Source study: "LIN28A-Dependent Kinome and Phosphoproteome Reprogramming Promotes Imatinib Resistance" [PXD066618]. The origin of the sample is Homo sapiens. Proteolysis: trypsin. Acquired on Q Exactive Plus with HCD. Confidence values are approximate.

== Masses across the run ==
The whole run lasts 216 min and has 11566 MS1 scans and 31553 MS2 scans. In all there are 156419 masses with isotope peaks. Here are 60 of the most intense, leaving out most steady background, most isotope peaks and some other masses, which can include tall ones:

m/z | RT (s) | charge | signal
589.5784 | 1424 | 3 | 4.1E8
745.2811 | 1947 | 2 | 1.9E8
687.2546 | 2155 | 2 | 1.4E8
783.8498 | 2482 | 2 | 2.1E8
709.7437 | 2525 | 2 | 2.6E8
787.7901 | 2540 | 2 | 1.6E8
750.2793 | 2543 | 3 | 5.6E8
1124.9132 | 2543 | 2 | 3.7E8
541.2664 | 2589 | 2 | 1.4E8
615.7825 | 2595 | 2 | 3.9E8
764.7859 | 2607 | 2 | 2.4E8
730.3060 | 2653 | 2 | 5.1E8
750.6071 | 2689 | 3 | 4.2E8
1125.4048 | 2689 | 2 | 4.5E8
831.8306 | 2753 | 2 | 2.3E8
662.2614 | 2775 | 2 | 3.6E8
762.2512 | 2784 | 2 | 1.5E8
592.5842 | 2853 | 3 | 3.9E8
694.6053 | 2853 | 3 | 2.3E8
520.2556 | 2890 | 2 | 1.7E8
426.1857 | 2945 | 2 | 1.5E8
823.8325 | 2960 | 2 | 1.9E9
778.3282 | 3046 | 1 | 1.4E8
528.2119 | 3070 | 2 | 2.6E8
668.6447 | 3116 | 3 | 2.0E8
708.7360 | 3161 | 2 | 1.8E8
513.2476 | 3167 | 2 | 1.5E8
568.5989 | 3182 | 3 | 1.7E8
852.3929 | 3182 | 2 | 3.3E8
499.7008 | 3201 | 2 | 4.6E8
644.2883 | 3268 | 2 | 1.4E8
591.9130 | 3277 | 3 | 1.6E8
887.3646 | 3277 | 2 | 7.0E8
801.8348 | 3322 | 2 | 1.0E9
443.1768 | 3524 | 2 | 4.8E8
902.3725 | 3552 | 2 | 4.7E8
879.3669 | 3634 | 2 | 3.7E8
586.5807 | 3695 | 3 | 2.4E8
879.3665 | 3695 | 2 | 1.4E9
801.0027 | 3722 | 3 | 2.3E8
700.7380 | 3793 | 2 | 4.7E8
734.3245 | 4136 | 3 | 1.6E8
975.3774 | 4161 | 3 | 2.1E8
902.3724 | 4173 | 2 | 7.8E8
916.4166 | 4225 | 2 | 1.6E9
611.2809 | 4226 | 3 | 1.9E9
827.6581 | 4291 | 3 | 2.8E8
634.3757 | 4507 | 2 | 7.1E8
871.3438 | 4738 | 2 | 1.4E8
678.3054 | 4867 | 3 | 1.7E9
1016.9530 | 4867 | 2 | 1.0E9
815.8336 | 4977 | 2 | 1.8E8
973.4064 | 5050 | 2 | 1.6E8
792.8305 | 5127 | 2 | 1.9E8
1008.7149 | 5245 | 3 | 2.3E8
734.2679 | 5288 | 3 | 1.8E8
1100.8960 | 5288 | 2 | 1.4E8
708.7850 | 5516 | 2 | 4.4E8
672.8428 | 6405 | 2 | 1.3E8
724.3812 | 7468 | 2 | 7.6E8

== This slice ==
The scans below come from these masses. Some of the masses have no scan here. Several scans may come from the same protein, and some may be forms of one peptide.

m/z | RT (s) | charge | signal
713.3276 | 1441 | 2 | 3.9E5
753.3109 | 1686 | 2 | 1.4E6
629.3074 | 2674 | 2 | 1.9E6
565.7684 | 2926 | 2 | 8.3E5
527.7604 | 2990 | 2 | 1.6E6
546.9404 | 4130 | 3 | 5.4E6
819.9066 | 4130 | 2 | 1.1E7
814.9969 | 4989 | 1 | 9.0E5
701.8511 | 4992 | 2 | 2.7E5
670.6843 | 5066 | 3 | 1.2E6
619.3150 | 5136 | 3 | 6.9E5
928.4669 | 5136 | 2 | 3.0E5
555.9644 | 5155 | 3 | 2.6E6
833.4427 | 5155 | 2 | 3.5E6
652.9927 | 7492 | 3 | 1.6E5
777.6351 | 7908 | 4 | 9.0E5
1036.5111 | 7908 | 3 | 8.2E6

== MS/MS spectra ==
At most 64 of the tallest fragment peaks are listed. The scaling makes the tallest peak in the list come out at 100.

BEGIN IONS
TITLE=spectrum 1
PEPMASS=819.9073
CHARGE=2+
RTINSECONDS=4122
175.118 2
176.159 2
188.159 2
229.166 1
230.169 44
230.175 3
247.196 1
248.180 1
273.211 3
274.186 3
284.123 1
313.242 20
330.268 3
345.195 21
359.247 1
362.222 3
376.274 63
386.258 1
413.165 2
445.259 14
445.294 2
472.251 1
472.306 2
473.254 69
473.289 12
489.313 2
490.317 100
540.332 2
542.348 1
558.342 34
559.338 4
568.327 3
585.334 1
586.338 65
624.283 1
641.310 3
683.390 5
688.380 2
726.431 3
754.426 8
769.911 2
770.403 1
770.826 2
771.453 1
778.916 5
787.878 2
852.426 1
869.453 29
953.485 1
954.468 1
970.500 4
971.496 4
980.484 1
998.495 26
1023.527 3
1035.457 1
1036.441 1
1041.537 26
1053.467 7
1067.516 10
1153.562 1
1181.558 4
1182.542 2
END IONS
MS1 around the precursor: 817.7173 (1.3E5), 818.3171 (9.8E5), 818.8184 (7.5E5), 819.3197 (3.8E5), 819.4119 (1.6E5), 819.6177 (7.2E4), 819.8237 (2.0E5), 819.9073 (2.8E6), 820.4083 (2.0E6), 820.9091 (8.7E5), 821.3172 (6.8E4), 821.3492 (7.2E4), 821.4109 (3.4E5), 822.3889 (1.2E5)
ID: [TMT6plex]-DQLPADEC[Trioxidation]NK[TMT6plex]
Certainty: 90%
Peak assignments:
* 376.274 = y1
* 490.317 = y2
* 641.310 = y3
* 1053.467 = y7
* 345.195 = b1
* 473.254 = b2
* 586.338 = b3
* 683.390 = b4
* 754.426 = b5
* 869.453 = b6
* 998.495 = b7
* 359.247 = y1-NH3
* 472.306 = y2-H2O
* 473.289 = y2-NH3
* 624.283 = y3-NH3
* 1035.457 = y7-H2O
* 1036.441 = y7-NH3
* 568.327 = b3-H2O
* 852.426 = b6-NH3
* 980.484 = b7-H2O
* 445.259 = a2
* 558.342 = a3
* 726.431 = a5
* 970.500 = a7
* 284.123 = int(PAD)
* 413.165 = int(PADE)
* 230.169 = cleaved tag
* 971.496 = a7 iso1

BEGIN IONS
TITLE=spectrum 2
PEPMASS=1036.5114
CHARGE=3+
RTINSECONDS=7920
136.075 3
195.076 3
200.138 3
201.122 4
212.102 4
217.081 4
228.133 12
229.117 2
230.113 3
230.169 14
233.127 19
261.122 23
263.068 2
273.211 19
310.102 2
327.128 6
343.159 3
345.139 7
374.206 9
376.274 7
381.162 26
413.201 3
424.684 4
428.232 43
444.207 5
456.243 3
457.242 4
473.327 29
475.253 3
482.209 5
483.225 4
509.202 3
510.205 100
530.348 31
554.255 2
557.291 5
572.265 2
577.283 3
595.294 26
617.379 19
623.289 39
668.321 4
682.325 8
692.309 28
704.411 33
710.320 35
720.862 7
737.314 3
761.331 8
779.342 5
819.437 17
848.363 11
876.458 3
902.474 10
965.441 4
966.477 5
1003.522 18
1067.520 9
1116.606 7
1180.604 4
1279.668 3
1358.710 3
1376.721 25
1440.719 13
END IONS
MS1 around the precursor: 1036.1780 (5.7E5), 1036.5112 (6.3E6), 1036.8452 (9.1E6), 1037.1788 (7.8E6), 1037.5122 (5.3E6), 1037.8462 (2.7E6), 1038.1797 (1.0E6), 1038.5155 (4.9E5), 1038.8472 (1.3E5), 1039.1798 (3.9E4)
ID: [TMT6plex]-C[Trioxidation]ELSSSVQTDINLPYLTM[Oxidation]DSSGPK[TMT6plex]
Certainty: 90%
Peak assignments:
* 376.274 = y1
* 473.327 = y2
* 530.348 = y3
* 617.379 = y4
* 704.411 = y5
* 819.437 = y6
* 966.477 = y7
* 1067.520 = y8
* 1180.604 = y9
* 1440.719 = y11
* 720.862 = y11 2+
* 381.162 = b1
* 510.205 = b2
* 623.289 = b3
* 710.320 = b4
* 902.474 = y7-CH4SO
* 1003.522 = y8-CH4SO
* 1116.606 = y9-CH4SO
* 1279.668 = y10-CH4SO
* 1376.721 = y11-CH4SO
* 692.309 = b4-H2O
* 779.342 = b5-H2O
* 965.441 = b7-H2O
* 482.209 = a2
* 595.294 = a3
* 682.325 = a4
* 200.138 = int(VQ-CO)
* 201.122 = int(LS)
* 212.102 = int(QT-H2O)
* 217.081 = int(TD)
* 228.133 = int(VQ)
* 229.117 = int(DI)
* 230.113 = int(QT)
* 233.127 = int(PY-CO)
* 261.122 = int(PY)
* 263.068 = int(M[Oxidation]D)
* 327.128 = int(QTD-H2O)
* 343.159 = int(DIN)
* 345.139 = int(QTD)
* 374.206 = int(LPY)
* 444.207 = int(VQTD)
* 456.243 = int(DINL)
* 475.253 = int(PYLT)
* 737.314 = int(PYLTM[Oxidation]D)
* 136.075 = imm. Y
* 230.169 = cleaved tag

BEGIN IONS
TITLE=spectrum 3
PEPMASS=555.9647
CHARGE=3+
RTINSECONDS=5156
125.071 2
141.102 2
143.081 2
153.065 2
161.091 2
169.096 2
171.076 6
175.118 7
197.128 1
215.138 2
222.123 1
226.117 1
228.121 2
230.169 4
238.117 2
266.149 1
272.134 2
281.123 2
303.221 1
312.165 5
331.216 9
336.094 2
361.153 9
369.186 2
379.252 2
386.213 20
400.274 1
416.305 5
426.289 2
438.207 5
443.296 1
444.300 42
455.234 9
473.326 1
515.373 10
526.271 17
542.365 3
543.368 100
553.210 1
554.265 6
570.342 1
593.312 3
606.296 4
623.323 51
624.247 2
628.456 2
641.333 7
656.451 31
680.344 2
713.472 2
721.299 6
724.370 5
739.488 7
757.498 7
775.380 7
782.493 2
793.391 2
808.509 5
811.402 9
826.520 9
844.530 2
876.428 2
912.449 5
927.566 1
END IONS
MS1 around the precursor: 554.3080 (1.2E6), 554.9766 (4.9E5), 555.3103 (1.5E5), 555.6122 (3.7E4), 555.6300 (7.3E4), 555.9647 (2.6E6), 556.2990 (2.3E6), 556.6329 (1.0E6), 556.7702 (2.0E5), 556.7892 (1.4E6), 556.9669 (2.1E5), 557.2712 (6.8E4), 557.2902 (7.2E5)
ID: [TMT6plex]-TLVITSTPAS[Phospho]PNR
Certainty: 99%
Peak assignments:
* 175.118 = y1
* 386.213 = y3
* 553.210 = y4
* 624.247 = y5
* 721.299 = y6
* 361.153 = y6 2+
* 331.216 = b1
* 444.300 = b2
* 543.368 = b3
* 656.451 = b4
* 757.498 = b5
* 844.530 = b6
* 272.134 = y2-NH3
* 369.186 = y3-NH3
* 455.234 = y4-H3PO4
* 228.121 = y4-H3PO4 2+
* 526.271 = y5-H3PO4
* 623.323 = y6-H3PO4
* 312.165 = y6-H3PO4 2+
* 724.370 = y7-H3PO4
* 811.402 = y8-H3PO4
* 912.449 = y9-H3PO4
* 426.289 = b2-H2O
* 739.488 = b5-H2O
* 826.520 = b6-H2O
* 927.566 = b7-H2O
* 303.221 = a1
* 416.305 = a2
* 515.373 = a3
* 628.456 = a4
* 141.102 = int(PA-CO)
* 169.096 = int(PA)
* 197.128 = int(IT-H2O)
* 215.138 = int(IT)
* 336.094 = int(PAS[Phospho])
* 230.169 = cleaved tag

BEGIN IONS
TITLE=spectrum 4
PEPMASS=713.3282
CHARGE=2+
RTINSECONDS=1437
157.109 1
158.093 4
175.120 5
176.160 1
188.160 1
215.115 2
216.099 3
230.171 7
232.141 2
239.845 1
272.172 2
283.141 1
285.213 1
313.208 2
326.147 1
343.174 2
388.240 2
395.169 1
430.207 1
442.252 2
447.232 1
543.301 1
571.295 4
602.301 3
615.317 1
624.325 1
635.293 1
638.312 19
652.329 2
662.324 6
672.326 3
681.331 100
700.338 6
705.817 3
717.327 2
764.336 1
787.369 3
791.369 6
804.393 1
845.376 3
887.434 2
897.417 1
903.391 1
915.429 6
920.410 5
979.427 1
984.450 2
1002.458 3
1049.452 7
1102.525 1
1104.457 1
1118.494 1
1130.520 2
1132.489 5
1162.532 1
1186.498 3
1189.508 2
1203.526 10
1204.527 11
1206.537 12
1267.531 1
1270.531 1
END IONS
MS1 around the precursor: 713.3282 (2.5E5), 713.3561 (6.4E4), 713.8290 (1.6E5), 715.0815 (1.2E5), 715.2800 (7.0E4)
ID: [TMT6plex]-M[Oxidation]EEESQSQGR
Certainty: 99%
Peak assignments:
* 175.120 = y1
* 232.141 = y2
* 447.232 = y4
* 662.324 = y6
* 791.369 = y7
* 920.410 = y8
* 1049.452 = y9
* 635.293 = b3
* 764.336 = b4
* 979.427 = b6
* 157.109 = y1-H2O
* 158.093 = y1-NH3
* 215.115 = y2-NH3
* 343.174 = y3-NH3
* 430.207 = y4-NH3
* 903.391 = y8-NH3
* 442.252 = b2-CH4SO
* 571.295 = b3-CH4SO
* 700.338 = b4-CH4SO
* 787.369 = b5-CH4SO
* 915.429 = b6-CH4SO
* 1002.458 = b7-CH4SO
* 1130.520 = b8-CH4SO
* 681.331 = prec-CH4SO 2+
* 230.171 = cleaved tag

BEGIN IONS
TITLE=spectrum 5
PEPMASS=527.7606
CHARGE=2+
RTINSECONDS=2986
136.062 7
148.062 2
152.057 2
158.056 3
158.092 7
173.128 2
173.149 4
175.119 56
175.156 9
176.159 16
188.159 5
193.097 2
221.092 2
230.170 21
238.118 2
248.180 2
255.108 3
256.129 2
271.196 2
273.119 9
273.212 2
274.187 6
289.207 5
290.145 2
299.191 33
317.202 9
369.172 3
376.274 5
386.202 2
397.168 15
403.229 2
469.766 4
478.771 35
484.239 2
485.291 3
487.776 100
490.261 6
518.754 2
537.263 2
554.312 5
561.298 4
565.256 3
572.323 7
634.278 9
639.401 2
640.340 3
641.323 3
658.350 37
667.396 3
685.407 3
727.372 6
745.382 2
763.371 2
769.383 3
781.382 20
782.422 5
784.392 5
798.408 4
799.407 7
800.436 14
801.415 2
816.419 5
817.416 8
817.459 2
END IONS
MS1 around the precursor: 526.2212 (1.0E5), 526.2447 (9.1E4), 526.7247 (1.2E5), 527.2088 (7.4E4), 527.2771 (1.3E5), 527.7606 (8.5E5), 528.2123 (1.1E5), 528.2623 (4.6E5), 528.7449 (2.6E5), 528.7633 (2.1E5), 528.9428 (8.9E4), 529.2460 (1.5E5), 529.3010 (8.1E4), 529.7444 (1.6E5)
ID: [TMT6plex]-S[Phospho]PASIDR
Certainty: 99%
Peak assignments:
* 175.119 = y1
* 290.145 = y2
* 403.229 = y3
* 490.261 = y4
* 561.298 = y5
* 658.350 = y6
* 397.168 = b1
* 565.256 = b3
* 158.092 = y1-NH3
* 273.119 = y2-NH3
* 386.202 = y3-NH3
* 640.340 = y6-H2O
* 641.323 = y6-NH3
* 554.312 = b4-H3PO4
* 634.278 = b4-H2O
* 667.396 = b5-H3PO4
* 782.422 = b6-H3PO4
* 369.172 = a1
* 537.263 = a3
* 478.771 = prec-H3PO4 2+
* 518.754 = prec-H2O 2+
* 238.118 = int(PAS-H2O)
* 256.129 = int(PAS)
* 484.239 = int(PASID)
* 230.170 = cleaved tag

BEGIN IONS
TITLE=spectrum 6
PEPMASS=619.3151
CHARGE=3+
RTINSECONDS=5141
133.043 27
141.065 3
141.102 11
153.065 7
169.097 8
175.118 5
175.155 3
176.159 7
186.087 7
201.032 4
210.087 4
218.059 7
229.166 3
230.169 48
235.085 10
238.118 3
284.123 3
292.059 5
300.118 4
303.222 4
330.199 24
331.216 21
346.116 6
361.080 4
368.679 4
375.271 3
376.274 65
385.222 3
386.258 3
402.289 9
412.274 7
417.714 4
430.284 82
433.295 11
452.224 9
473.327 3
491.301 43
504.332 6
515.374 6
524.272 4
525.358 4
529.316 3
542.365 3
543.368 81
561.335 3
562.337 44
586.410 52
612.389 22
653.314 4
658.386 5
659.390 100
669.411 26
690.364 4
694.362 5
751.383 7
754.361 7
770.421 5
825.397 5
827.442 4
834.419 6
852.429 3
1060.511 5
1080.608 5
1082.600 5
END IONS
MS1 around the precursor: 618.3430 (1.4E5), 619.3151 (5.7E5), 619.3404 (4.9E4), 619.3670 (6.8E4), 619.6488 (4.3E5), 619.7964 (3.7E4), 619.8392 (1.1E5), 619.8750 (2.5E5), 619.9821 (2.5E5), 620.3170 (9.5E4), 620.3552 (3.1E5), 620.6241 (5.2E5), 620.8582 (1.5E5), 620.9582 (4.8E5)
ID: [TMT6plex]-TVLC[Trioxidation]GTC[Carbamidomethyl]GQPADK[TMT6plex]
Certainty: 90%
Peak assignments:
* 376.274 = y1
* 491.301 = y2
* 562.337 = y3
* 659.390 = y4
* 330.199 = y4 2+
* 331.216 = b1
* 430.284 = b2
* 543.368 = b3
* 694.362 = b4
* 751.383 = b5
* 852.429 = b6
* 770.421 = y5-NH3
* 385.222 = y5-H2O 2+
* 827.442 = y6-NH3
* 754.361 = y12-H2O 2+
* 412.274 = b2-H2O
* 525.358 = b3-H2O
* 834.419 = b6-H2O
* 303.222 = a1
* 402.289 = a2
* 515.374 = a3
* 141.102 = int(PA-CO)
* 169.097 = int(PA)
* 186.087 = int(GQ)
* 218.059 = int(C[Carbamidomethyl]G)
* 284.123 = int(PAD)
* 346.116 = int(C[Carbamidomethyl]GQ)
* 133.043 = imm. C(cam)
* 230.169 = cleaved tag

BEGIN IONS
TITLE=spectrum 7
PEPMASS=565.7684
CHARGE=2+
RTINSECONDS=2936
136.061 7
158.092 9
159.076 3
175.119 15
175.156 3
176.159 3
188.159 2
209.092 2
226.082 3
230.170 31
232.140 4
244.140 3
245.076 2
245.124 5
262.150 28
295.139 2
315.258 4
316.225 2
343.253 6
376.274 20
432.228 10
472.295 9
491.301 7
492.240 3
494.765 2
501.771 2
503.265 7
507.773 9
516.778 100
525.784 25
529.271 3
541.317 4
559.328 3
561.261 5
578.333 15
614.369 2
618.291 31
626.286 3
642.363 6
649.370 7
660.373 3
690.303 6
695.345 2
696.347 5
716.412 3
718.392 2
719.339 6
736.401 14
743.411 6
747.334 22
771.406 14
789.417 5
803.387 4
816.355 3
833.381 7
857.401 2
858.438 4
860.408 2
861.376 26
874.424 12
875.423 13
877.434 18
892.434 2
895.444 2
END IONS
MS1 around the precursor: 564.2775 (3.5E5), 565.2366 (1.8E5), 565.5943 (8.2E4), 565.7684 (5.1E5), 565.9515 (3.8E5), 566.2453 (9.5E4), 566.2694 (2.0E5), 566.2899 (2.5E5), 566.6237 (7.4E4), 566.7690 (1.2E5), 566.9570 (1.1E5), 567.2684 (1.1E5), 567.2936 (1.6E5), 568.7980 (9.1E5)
ID: [TMT6plex]-LES[Phospho]TESR
Certainty: 80%
Alternative assignments: [TMT6plex]-LESTES[Phospho]R (confidence 10%); [TMT6plex]-LEST[Phospho]ESR (confidence 5%)
The site of the modification is ambiguous.
Peak assignments under the best match:
* 175.119 = y1
* 262.150 = y2
* 492.240 = y4
* 343.253 = b1
* 472.295 = b2
* 158.092 = y1-NH3
* 244.140 = y2-H2O
* 245.124 = y2-NH3
* 561.261 = y5-H3PO4
* 690.303 = y6-H3PO4
* 541.317 = b3-H3PO4
* 642.363 = b4-H3PO4
* 771.406 = b5-H3PO4
* 858.438 = b6-H3PO4
* 315.258 = a1
* 516.778 = prec-H3PO4 2+
* 230.170 = cleaved tag

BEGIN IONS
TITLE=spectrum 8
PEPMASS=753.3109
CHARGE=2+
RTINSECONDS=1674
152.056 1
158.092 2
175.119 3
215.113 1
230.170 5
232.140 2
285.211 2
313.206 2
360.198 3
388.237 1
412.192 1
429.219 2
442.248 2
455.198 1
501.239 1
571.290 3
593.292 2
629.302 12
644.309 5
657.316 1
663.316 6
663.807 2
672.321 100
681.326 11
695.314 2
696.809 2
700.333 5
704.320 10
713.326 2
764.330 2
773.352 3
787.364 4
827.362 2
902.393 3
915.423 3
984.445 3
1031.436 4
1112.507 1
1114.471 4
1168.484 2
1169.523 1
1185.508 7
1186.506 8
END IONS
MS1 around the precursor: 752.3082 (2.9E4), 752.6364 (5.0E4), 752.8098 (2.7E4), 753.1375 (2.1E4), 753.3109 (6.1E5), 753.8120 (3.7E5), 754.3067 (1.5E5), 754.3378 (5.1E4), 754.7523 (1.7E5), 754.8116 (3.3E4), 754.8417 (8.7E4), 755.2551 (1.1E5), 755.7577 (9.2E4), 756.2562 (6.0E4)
Relative to scan 4, the neutral mass is about 79.97 Da heavier. The peaks in common include scan 4's b4, y1 and y2.
ID: [TMT6plex]-M[Oxidation]EEES[Phospho]QSQGR
Certainty: 60%
Alternative assignments: [TMT6plex]-M[Oxidation]EEESQS[Phospho]QGR (confidence 35%)
The site of the modification is ambiguous.
Peak assignments under the best match:
* 175.119 = y1
* 232.140 = y2
* 360.198 = y3
* 764.330 = b4
* 158.092 = y1-NH3
* 215.113 = y2-NH3
* 429.219 = y4-H2O
* 644.309 = y6-H3PO4
* 773.352 = y7-H3PO4
* 902.393 = y8-H3PO4
* 1031.436 = y9-H3PO4
* 442.248 = b2-CH4SO
* 571.290 = b3-CH4SO
* 700.333 = b4-CH4SO
* 704.320 = prec-H3PO4 2+
* 230.170 = cleaved tag

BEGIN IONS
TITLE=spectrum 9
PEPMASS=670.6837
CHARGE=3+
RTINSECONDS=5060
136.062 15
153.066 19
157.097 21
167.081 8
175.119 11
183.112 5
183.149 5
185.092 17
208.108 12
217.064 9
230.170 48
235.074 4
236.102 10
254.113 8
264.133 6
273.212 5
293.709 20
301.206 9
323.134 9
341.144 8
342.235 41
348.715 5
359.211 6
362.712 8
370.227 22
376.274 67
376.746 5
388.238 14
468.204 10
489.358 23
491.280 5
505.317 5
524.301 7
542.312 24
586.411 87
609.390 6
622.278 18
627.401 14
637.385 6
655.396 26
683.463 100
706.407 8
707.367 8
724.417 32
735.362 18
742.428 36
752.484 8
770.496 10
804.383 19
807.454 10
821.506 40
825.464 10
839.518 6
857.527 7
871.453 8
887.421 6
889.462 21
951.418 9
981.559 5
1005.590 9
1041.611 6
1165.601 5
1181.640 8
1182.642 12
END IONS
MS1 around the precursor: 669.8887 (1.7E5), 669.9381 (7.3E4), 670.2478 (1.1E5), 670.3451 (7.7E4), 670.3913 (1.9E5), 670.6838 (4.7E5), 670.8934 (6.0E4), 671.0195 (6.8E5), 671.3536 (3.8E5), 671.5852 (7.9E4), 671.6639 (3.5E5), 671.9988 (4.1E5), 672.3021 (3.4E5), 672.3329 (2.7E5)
ID: [TMT6plex]-AS[Phospho]PGLSM[Oxidation]PSSSPPIK[TMT6plex]
Certainty: 98%
Peak assignments:
* 376.274 = y1
* 489.358 = y2
* 586.411 = y3
* 293.709 = y3 2+
* 683.463 = y4
* 342.235 = y4 2+
* 770.496 = y5
* 857.527 = y6
* 1041.611 = y8
* 301.206 = b1
* 468.204 = b2
* 622.278 = b4
* 735.362 = b5
* 752.484 = y5-H2O
* 376.746 = y5-H2O 2+
* 839.518 = y6-H2O
* 370.227 = b2-H3PO4
* 524.301 = b4-H3PO4
* 637.385 = b5-H3PO4
* 724.417 = b6-H3PO4
* 804.383 = b6-H2O
* 871.453 = b7-H3PO4
* 951.418 = b7-H2O
* 273.212 = a1
* 707.367 = a5
* 157.097 = int(PS-CO)
* 167.081 = int(PS-H2O)
* 185.092 = int(PS)
* 217.064 = int(SM[Oxidation]-H2O)
* 235.074 = int(SM[Oxidation])
* 230.170 = cleaved tag

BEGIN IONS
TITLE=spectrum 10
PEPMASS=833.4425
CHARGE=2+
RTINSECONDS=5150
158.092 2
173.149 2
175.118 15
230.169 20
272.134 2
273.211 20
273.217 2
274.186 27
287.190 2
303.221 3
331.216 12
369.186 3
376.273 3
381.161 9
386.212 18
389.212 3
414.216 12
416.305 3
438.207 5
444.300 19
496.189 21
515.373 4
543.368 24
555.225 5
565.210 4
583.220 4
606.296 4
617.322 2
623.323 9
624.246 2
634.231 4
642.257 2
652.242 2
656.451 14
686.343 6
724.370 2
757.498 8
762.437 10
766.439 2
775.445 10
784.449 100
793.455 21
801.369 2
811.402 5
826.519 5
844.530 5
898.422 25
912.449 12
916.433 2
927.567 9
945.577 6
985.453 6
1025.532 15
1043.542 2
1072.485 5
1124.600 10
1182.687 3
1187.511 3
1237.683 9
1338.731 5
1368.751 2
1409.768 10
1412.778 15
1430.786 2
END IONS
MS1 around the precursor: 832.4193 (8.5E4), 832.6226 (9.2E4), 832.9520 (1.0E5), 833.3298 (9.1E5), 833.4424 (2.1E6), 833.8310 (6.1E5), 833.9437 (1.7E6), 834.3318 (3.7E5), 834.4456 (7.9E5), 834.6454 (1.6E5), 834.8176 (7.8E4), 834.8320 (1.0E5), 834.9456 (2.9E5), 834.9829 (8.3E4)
Same neutral mass as scan 3, at another charge and at about the same time. Shared peaks include scan 3's b2, b3, b4, b5, b6, y1, y3 and y5.
ID: [TMT6plex]-TLVITSTPAS[Phospho]PNR
Certainty: 99%
Peak assignments:
* 175.118 = y1
* 386.212 = y3
* 624.246 = y5
* 331.216 = b1
* 444.300 = b2
* 543.368 = b3
* 656.451 = b4
* 757.498 = b5
* 844.530 = b6
* 945.577 = b7
* 158.092 = y1-NH3
* 272.134 = y2-NH3
* 369.186 = y3-NH3
* 623.323 = y6-H3PO4
* 724.370 = y7-H3PO4
* 811.402 = y8-H3PO4
* 912.449 = y9-H3PO4
* 1025.532 = y10-H3PO4
* 1124.600 = y11-H3PO4
* 1237.683 = y12-H3PO4
* 826.519 = b6-H2O
* 927.567 = b7-H2O
* 1182.687 = b10-H3PO4
* 303.221 = a1
* 416.305 = a2
* 515.373 = a3
* 784.449 = prec-H3PO4 2+
* 230.169 = cleaved tag

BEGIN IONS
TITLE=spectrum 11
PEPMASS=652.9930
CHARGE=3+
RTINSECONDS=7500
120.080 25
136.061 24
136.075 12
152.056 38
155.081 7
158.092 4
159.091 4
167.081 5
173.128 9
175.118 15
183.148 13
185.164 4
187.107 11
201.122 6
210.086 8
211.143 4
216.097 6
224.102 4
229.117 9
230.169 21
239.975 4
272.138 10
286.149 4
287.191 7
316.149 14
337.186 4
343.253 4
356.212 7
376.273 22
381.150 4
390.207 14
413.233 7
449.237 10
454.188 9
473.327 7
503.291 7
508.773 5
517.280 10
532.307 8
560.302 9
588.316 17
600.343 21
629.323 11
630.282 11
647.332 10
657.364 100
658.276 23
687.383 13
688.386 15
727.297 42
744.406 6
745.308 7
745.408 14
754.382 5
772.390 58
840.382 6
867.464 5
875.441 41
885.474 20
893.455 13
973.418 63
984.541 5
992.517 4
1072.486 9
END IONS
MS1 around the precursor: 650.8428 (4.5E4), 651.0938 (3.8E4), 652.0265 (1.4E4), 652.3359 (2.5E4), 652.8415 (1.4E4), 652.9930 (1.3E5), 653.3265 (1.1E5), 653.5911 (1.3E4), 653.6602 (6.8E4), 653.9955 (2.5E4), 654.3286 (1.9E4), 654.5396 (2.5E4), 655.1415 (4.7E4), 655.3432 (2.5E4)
ID: [TMT6plex]-GS[Phospho]GFSLDVIDGPISQR
Certainty: 99%
Peak assignments:
* 175.118 = y1
* 390.207 = y3
* 503.291 = y4
* 600.343 = y5
* 657.364 = y6
* 772.390 = y7
* 885.474 = y8
* 984.541 = y9
* 287.191 = b1
* 454.188 = b2
* 658.276 = b4
* 745.308 = b5
* 973.418 = b7
* 1072.486 = b8
* 158.092 = y1-NH3
* 286.149 = y2-NH3
* 754.382 = y7-H2O
* 867.464 = y8-H2O
* 356.212 = b2-H3PO4
* 413.233 = b3-H3PO4
* 560.302 = b4-H3PO4
* 647.332 = b5-H3PO4
* 727.297 = b5-H2O
* 840.382 = b6-H2O
* 875.441 = b7-H3PO4
* 630.282 = a4
* 155.081 = int(GP)
* 173.128 = int(SL-CO)
* 183.148 = int(PI-CO)
* 201.122 = int(SL)
* 211.143 = int(PI)
* 216.097 = int(SQ)
* 229.117 = int(LD)
* 316.149 = int(SLD)
* 120.080 = imm. F
* 230.169 = cleaved tag

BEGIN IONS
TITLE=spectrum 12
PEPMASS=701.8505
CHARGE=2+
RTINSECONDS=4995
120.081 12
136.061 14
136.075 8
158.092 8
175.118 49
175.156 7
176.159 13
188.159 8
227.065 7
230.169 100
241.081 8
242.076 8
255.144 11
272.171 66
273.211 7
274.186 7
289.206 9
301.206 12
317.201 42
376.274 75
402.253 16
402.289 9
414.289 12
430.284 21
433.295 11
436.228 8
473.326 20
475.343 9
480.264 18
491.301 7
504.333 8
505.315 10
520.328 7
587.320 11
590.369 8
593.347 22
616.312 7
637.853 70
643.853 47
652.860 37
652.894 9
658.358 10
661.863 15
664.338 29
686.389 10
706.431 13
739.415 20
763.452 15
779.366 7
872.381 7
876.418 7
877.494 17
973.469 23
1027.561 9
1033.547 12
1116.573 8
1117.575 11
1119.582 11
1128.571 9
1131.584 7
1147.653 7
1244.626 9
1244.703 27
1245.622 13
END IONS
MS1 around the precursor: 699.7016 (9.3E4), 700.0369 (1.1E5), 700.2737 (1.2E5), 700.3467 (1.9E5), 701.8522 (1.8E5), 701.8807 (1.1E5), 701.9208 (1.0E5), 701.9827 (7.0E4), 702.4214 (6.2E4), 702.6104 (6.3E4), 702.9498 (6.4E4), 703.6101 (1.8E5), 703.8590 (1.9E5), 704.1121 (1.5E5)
ID: [TMT6plex]-SYLLGNSS[Phospho]PR
Certainty: 95%
Peak assignments:
* 175.118 = y1
* 272.171 = y2
* 317.201 = b1
* 480.264 = b2
* 593.347 = b3
* 706.431 = b4
* 763.452 = b5
* 877.494 = b6
* 158.092 = y1-NH3
* 255.144 = y2-NH3
* 1033.547 = b8-H3PO4
* 289.206 = a1
* 652.860 = prec-H3PO4 2+
* 136.075 = imm. Y
* 230.169 = cleaved tag

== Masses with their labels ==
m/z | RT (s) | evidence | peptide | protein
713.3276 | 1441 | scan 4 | [TMT6plex]-M[Oxidation]EEESQSQGR | SMC1A
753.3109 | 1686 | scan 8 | [TMT6plex]-M[Oxidation]EEES[Phospho]QSQGR (site uncertain) | SMC1A
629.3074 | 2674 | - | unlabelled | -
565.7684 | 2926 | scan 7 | [TMT6plex]-LES[Phospho]TESR (site uncertain) | LMNA
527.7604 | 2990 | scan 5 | [TMT6plex]-S[Phospho]PASIDR | SIPA1L1
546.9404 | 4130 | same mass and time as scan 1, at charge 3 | [TMT6plex]-DQLPADEC[Trioxidation]NK[TMT6plex] | HSPA9
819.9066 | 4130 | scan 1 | [TMT6plex]-DQLPADEC[Trioxidation]NK[TMT6plex] | HSPA9
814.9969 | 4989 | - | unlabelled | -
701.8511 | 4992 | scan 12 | [TMT6plex]-SYLLGNSS[Phospho]PR | LMNA
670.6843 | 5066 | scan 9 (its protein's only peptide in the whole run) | [TMT6plex]-AS[Phospho]PGLSM[Oxidation]PSSSPPIK[TMT6plex] | KLF3 (rests on one peptide)
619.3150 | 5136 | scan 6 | [TMT6plex]-TVLC[Trioxidation]GTC[Carbamidomethyl]GQPADK[TMT6plex] | LMNA
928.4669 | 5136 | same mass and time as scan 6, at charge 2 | [TMT6plex]-TVLC[Trioxidation]GTC[Carbamidomethyl]GQPADK[TMT6plex] | LMNA
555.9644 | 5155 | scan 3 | [TMT6plex]-TLVITSTPAS[Phospho]PNR | RAB3IL1
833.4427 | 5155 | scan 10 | [TMT6plex]-TLVITSTPAS[Phospho]PNR | RAB3IL1
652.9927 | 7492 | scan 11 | [TMT6plex]-GS[Phospho]GFSLDVIDGPISQR | SIPA1L1
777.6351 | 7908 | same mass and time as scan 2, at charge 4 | [TMT6plex]-C[Trioxidation]ELSSSVQTDINLPYLTM[Oxidation]DSSGPK[TMT6plex] | HSPA9
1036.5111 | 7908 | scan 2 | [TMT6plex]-C[Trioxidation]ELSSSVQTDINLPYLTM[Oxidation]DSSGPK[TMT6plex] | HSPA9

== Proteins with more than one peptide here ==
- Scans 1 and 2: 2 peptides of Stress-70 protein, mitochondrial (HSPA9, P38646). These scans cover residues 317-340 and 601-610 of its 679 residues.
- Scans 5 and 11: 2 peptides of Signal-induced proliferation-associated 1-like protein 1 (SIPA1L1, O43166). These scans cover residues 254-269 and 1181-1187 of its 1804 residues.
- Scans 6, 7 and 12: 3 peptides of Prelamin-A/C (LMNA, P02545). These scans cover residues 421-427, 585-597 and 645-654 of its 664 residues.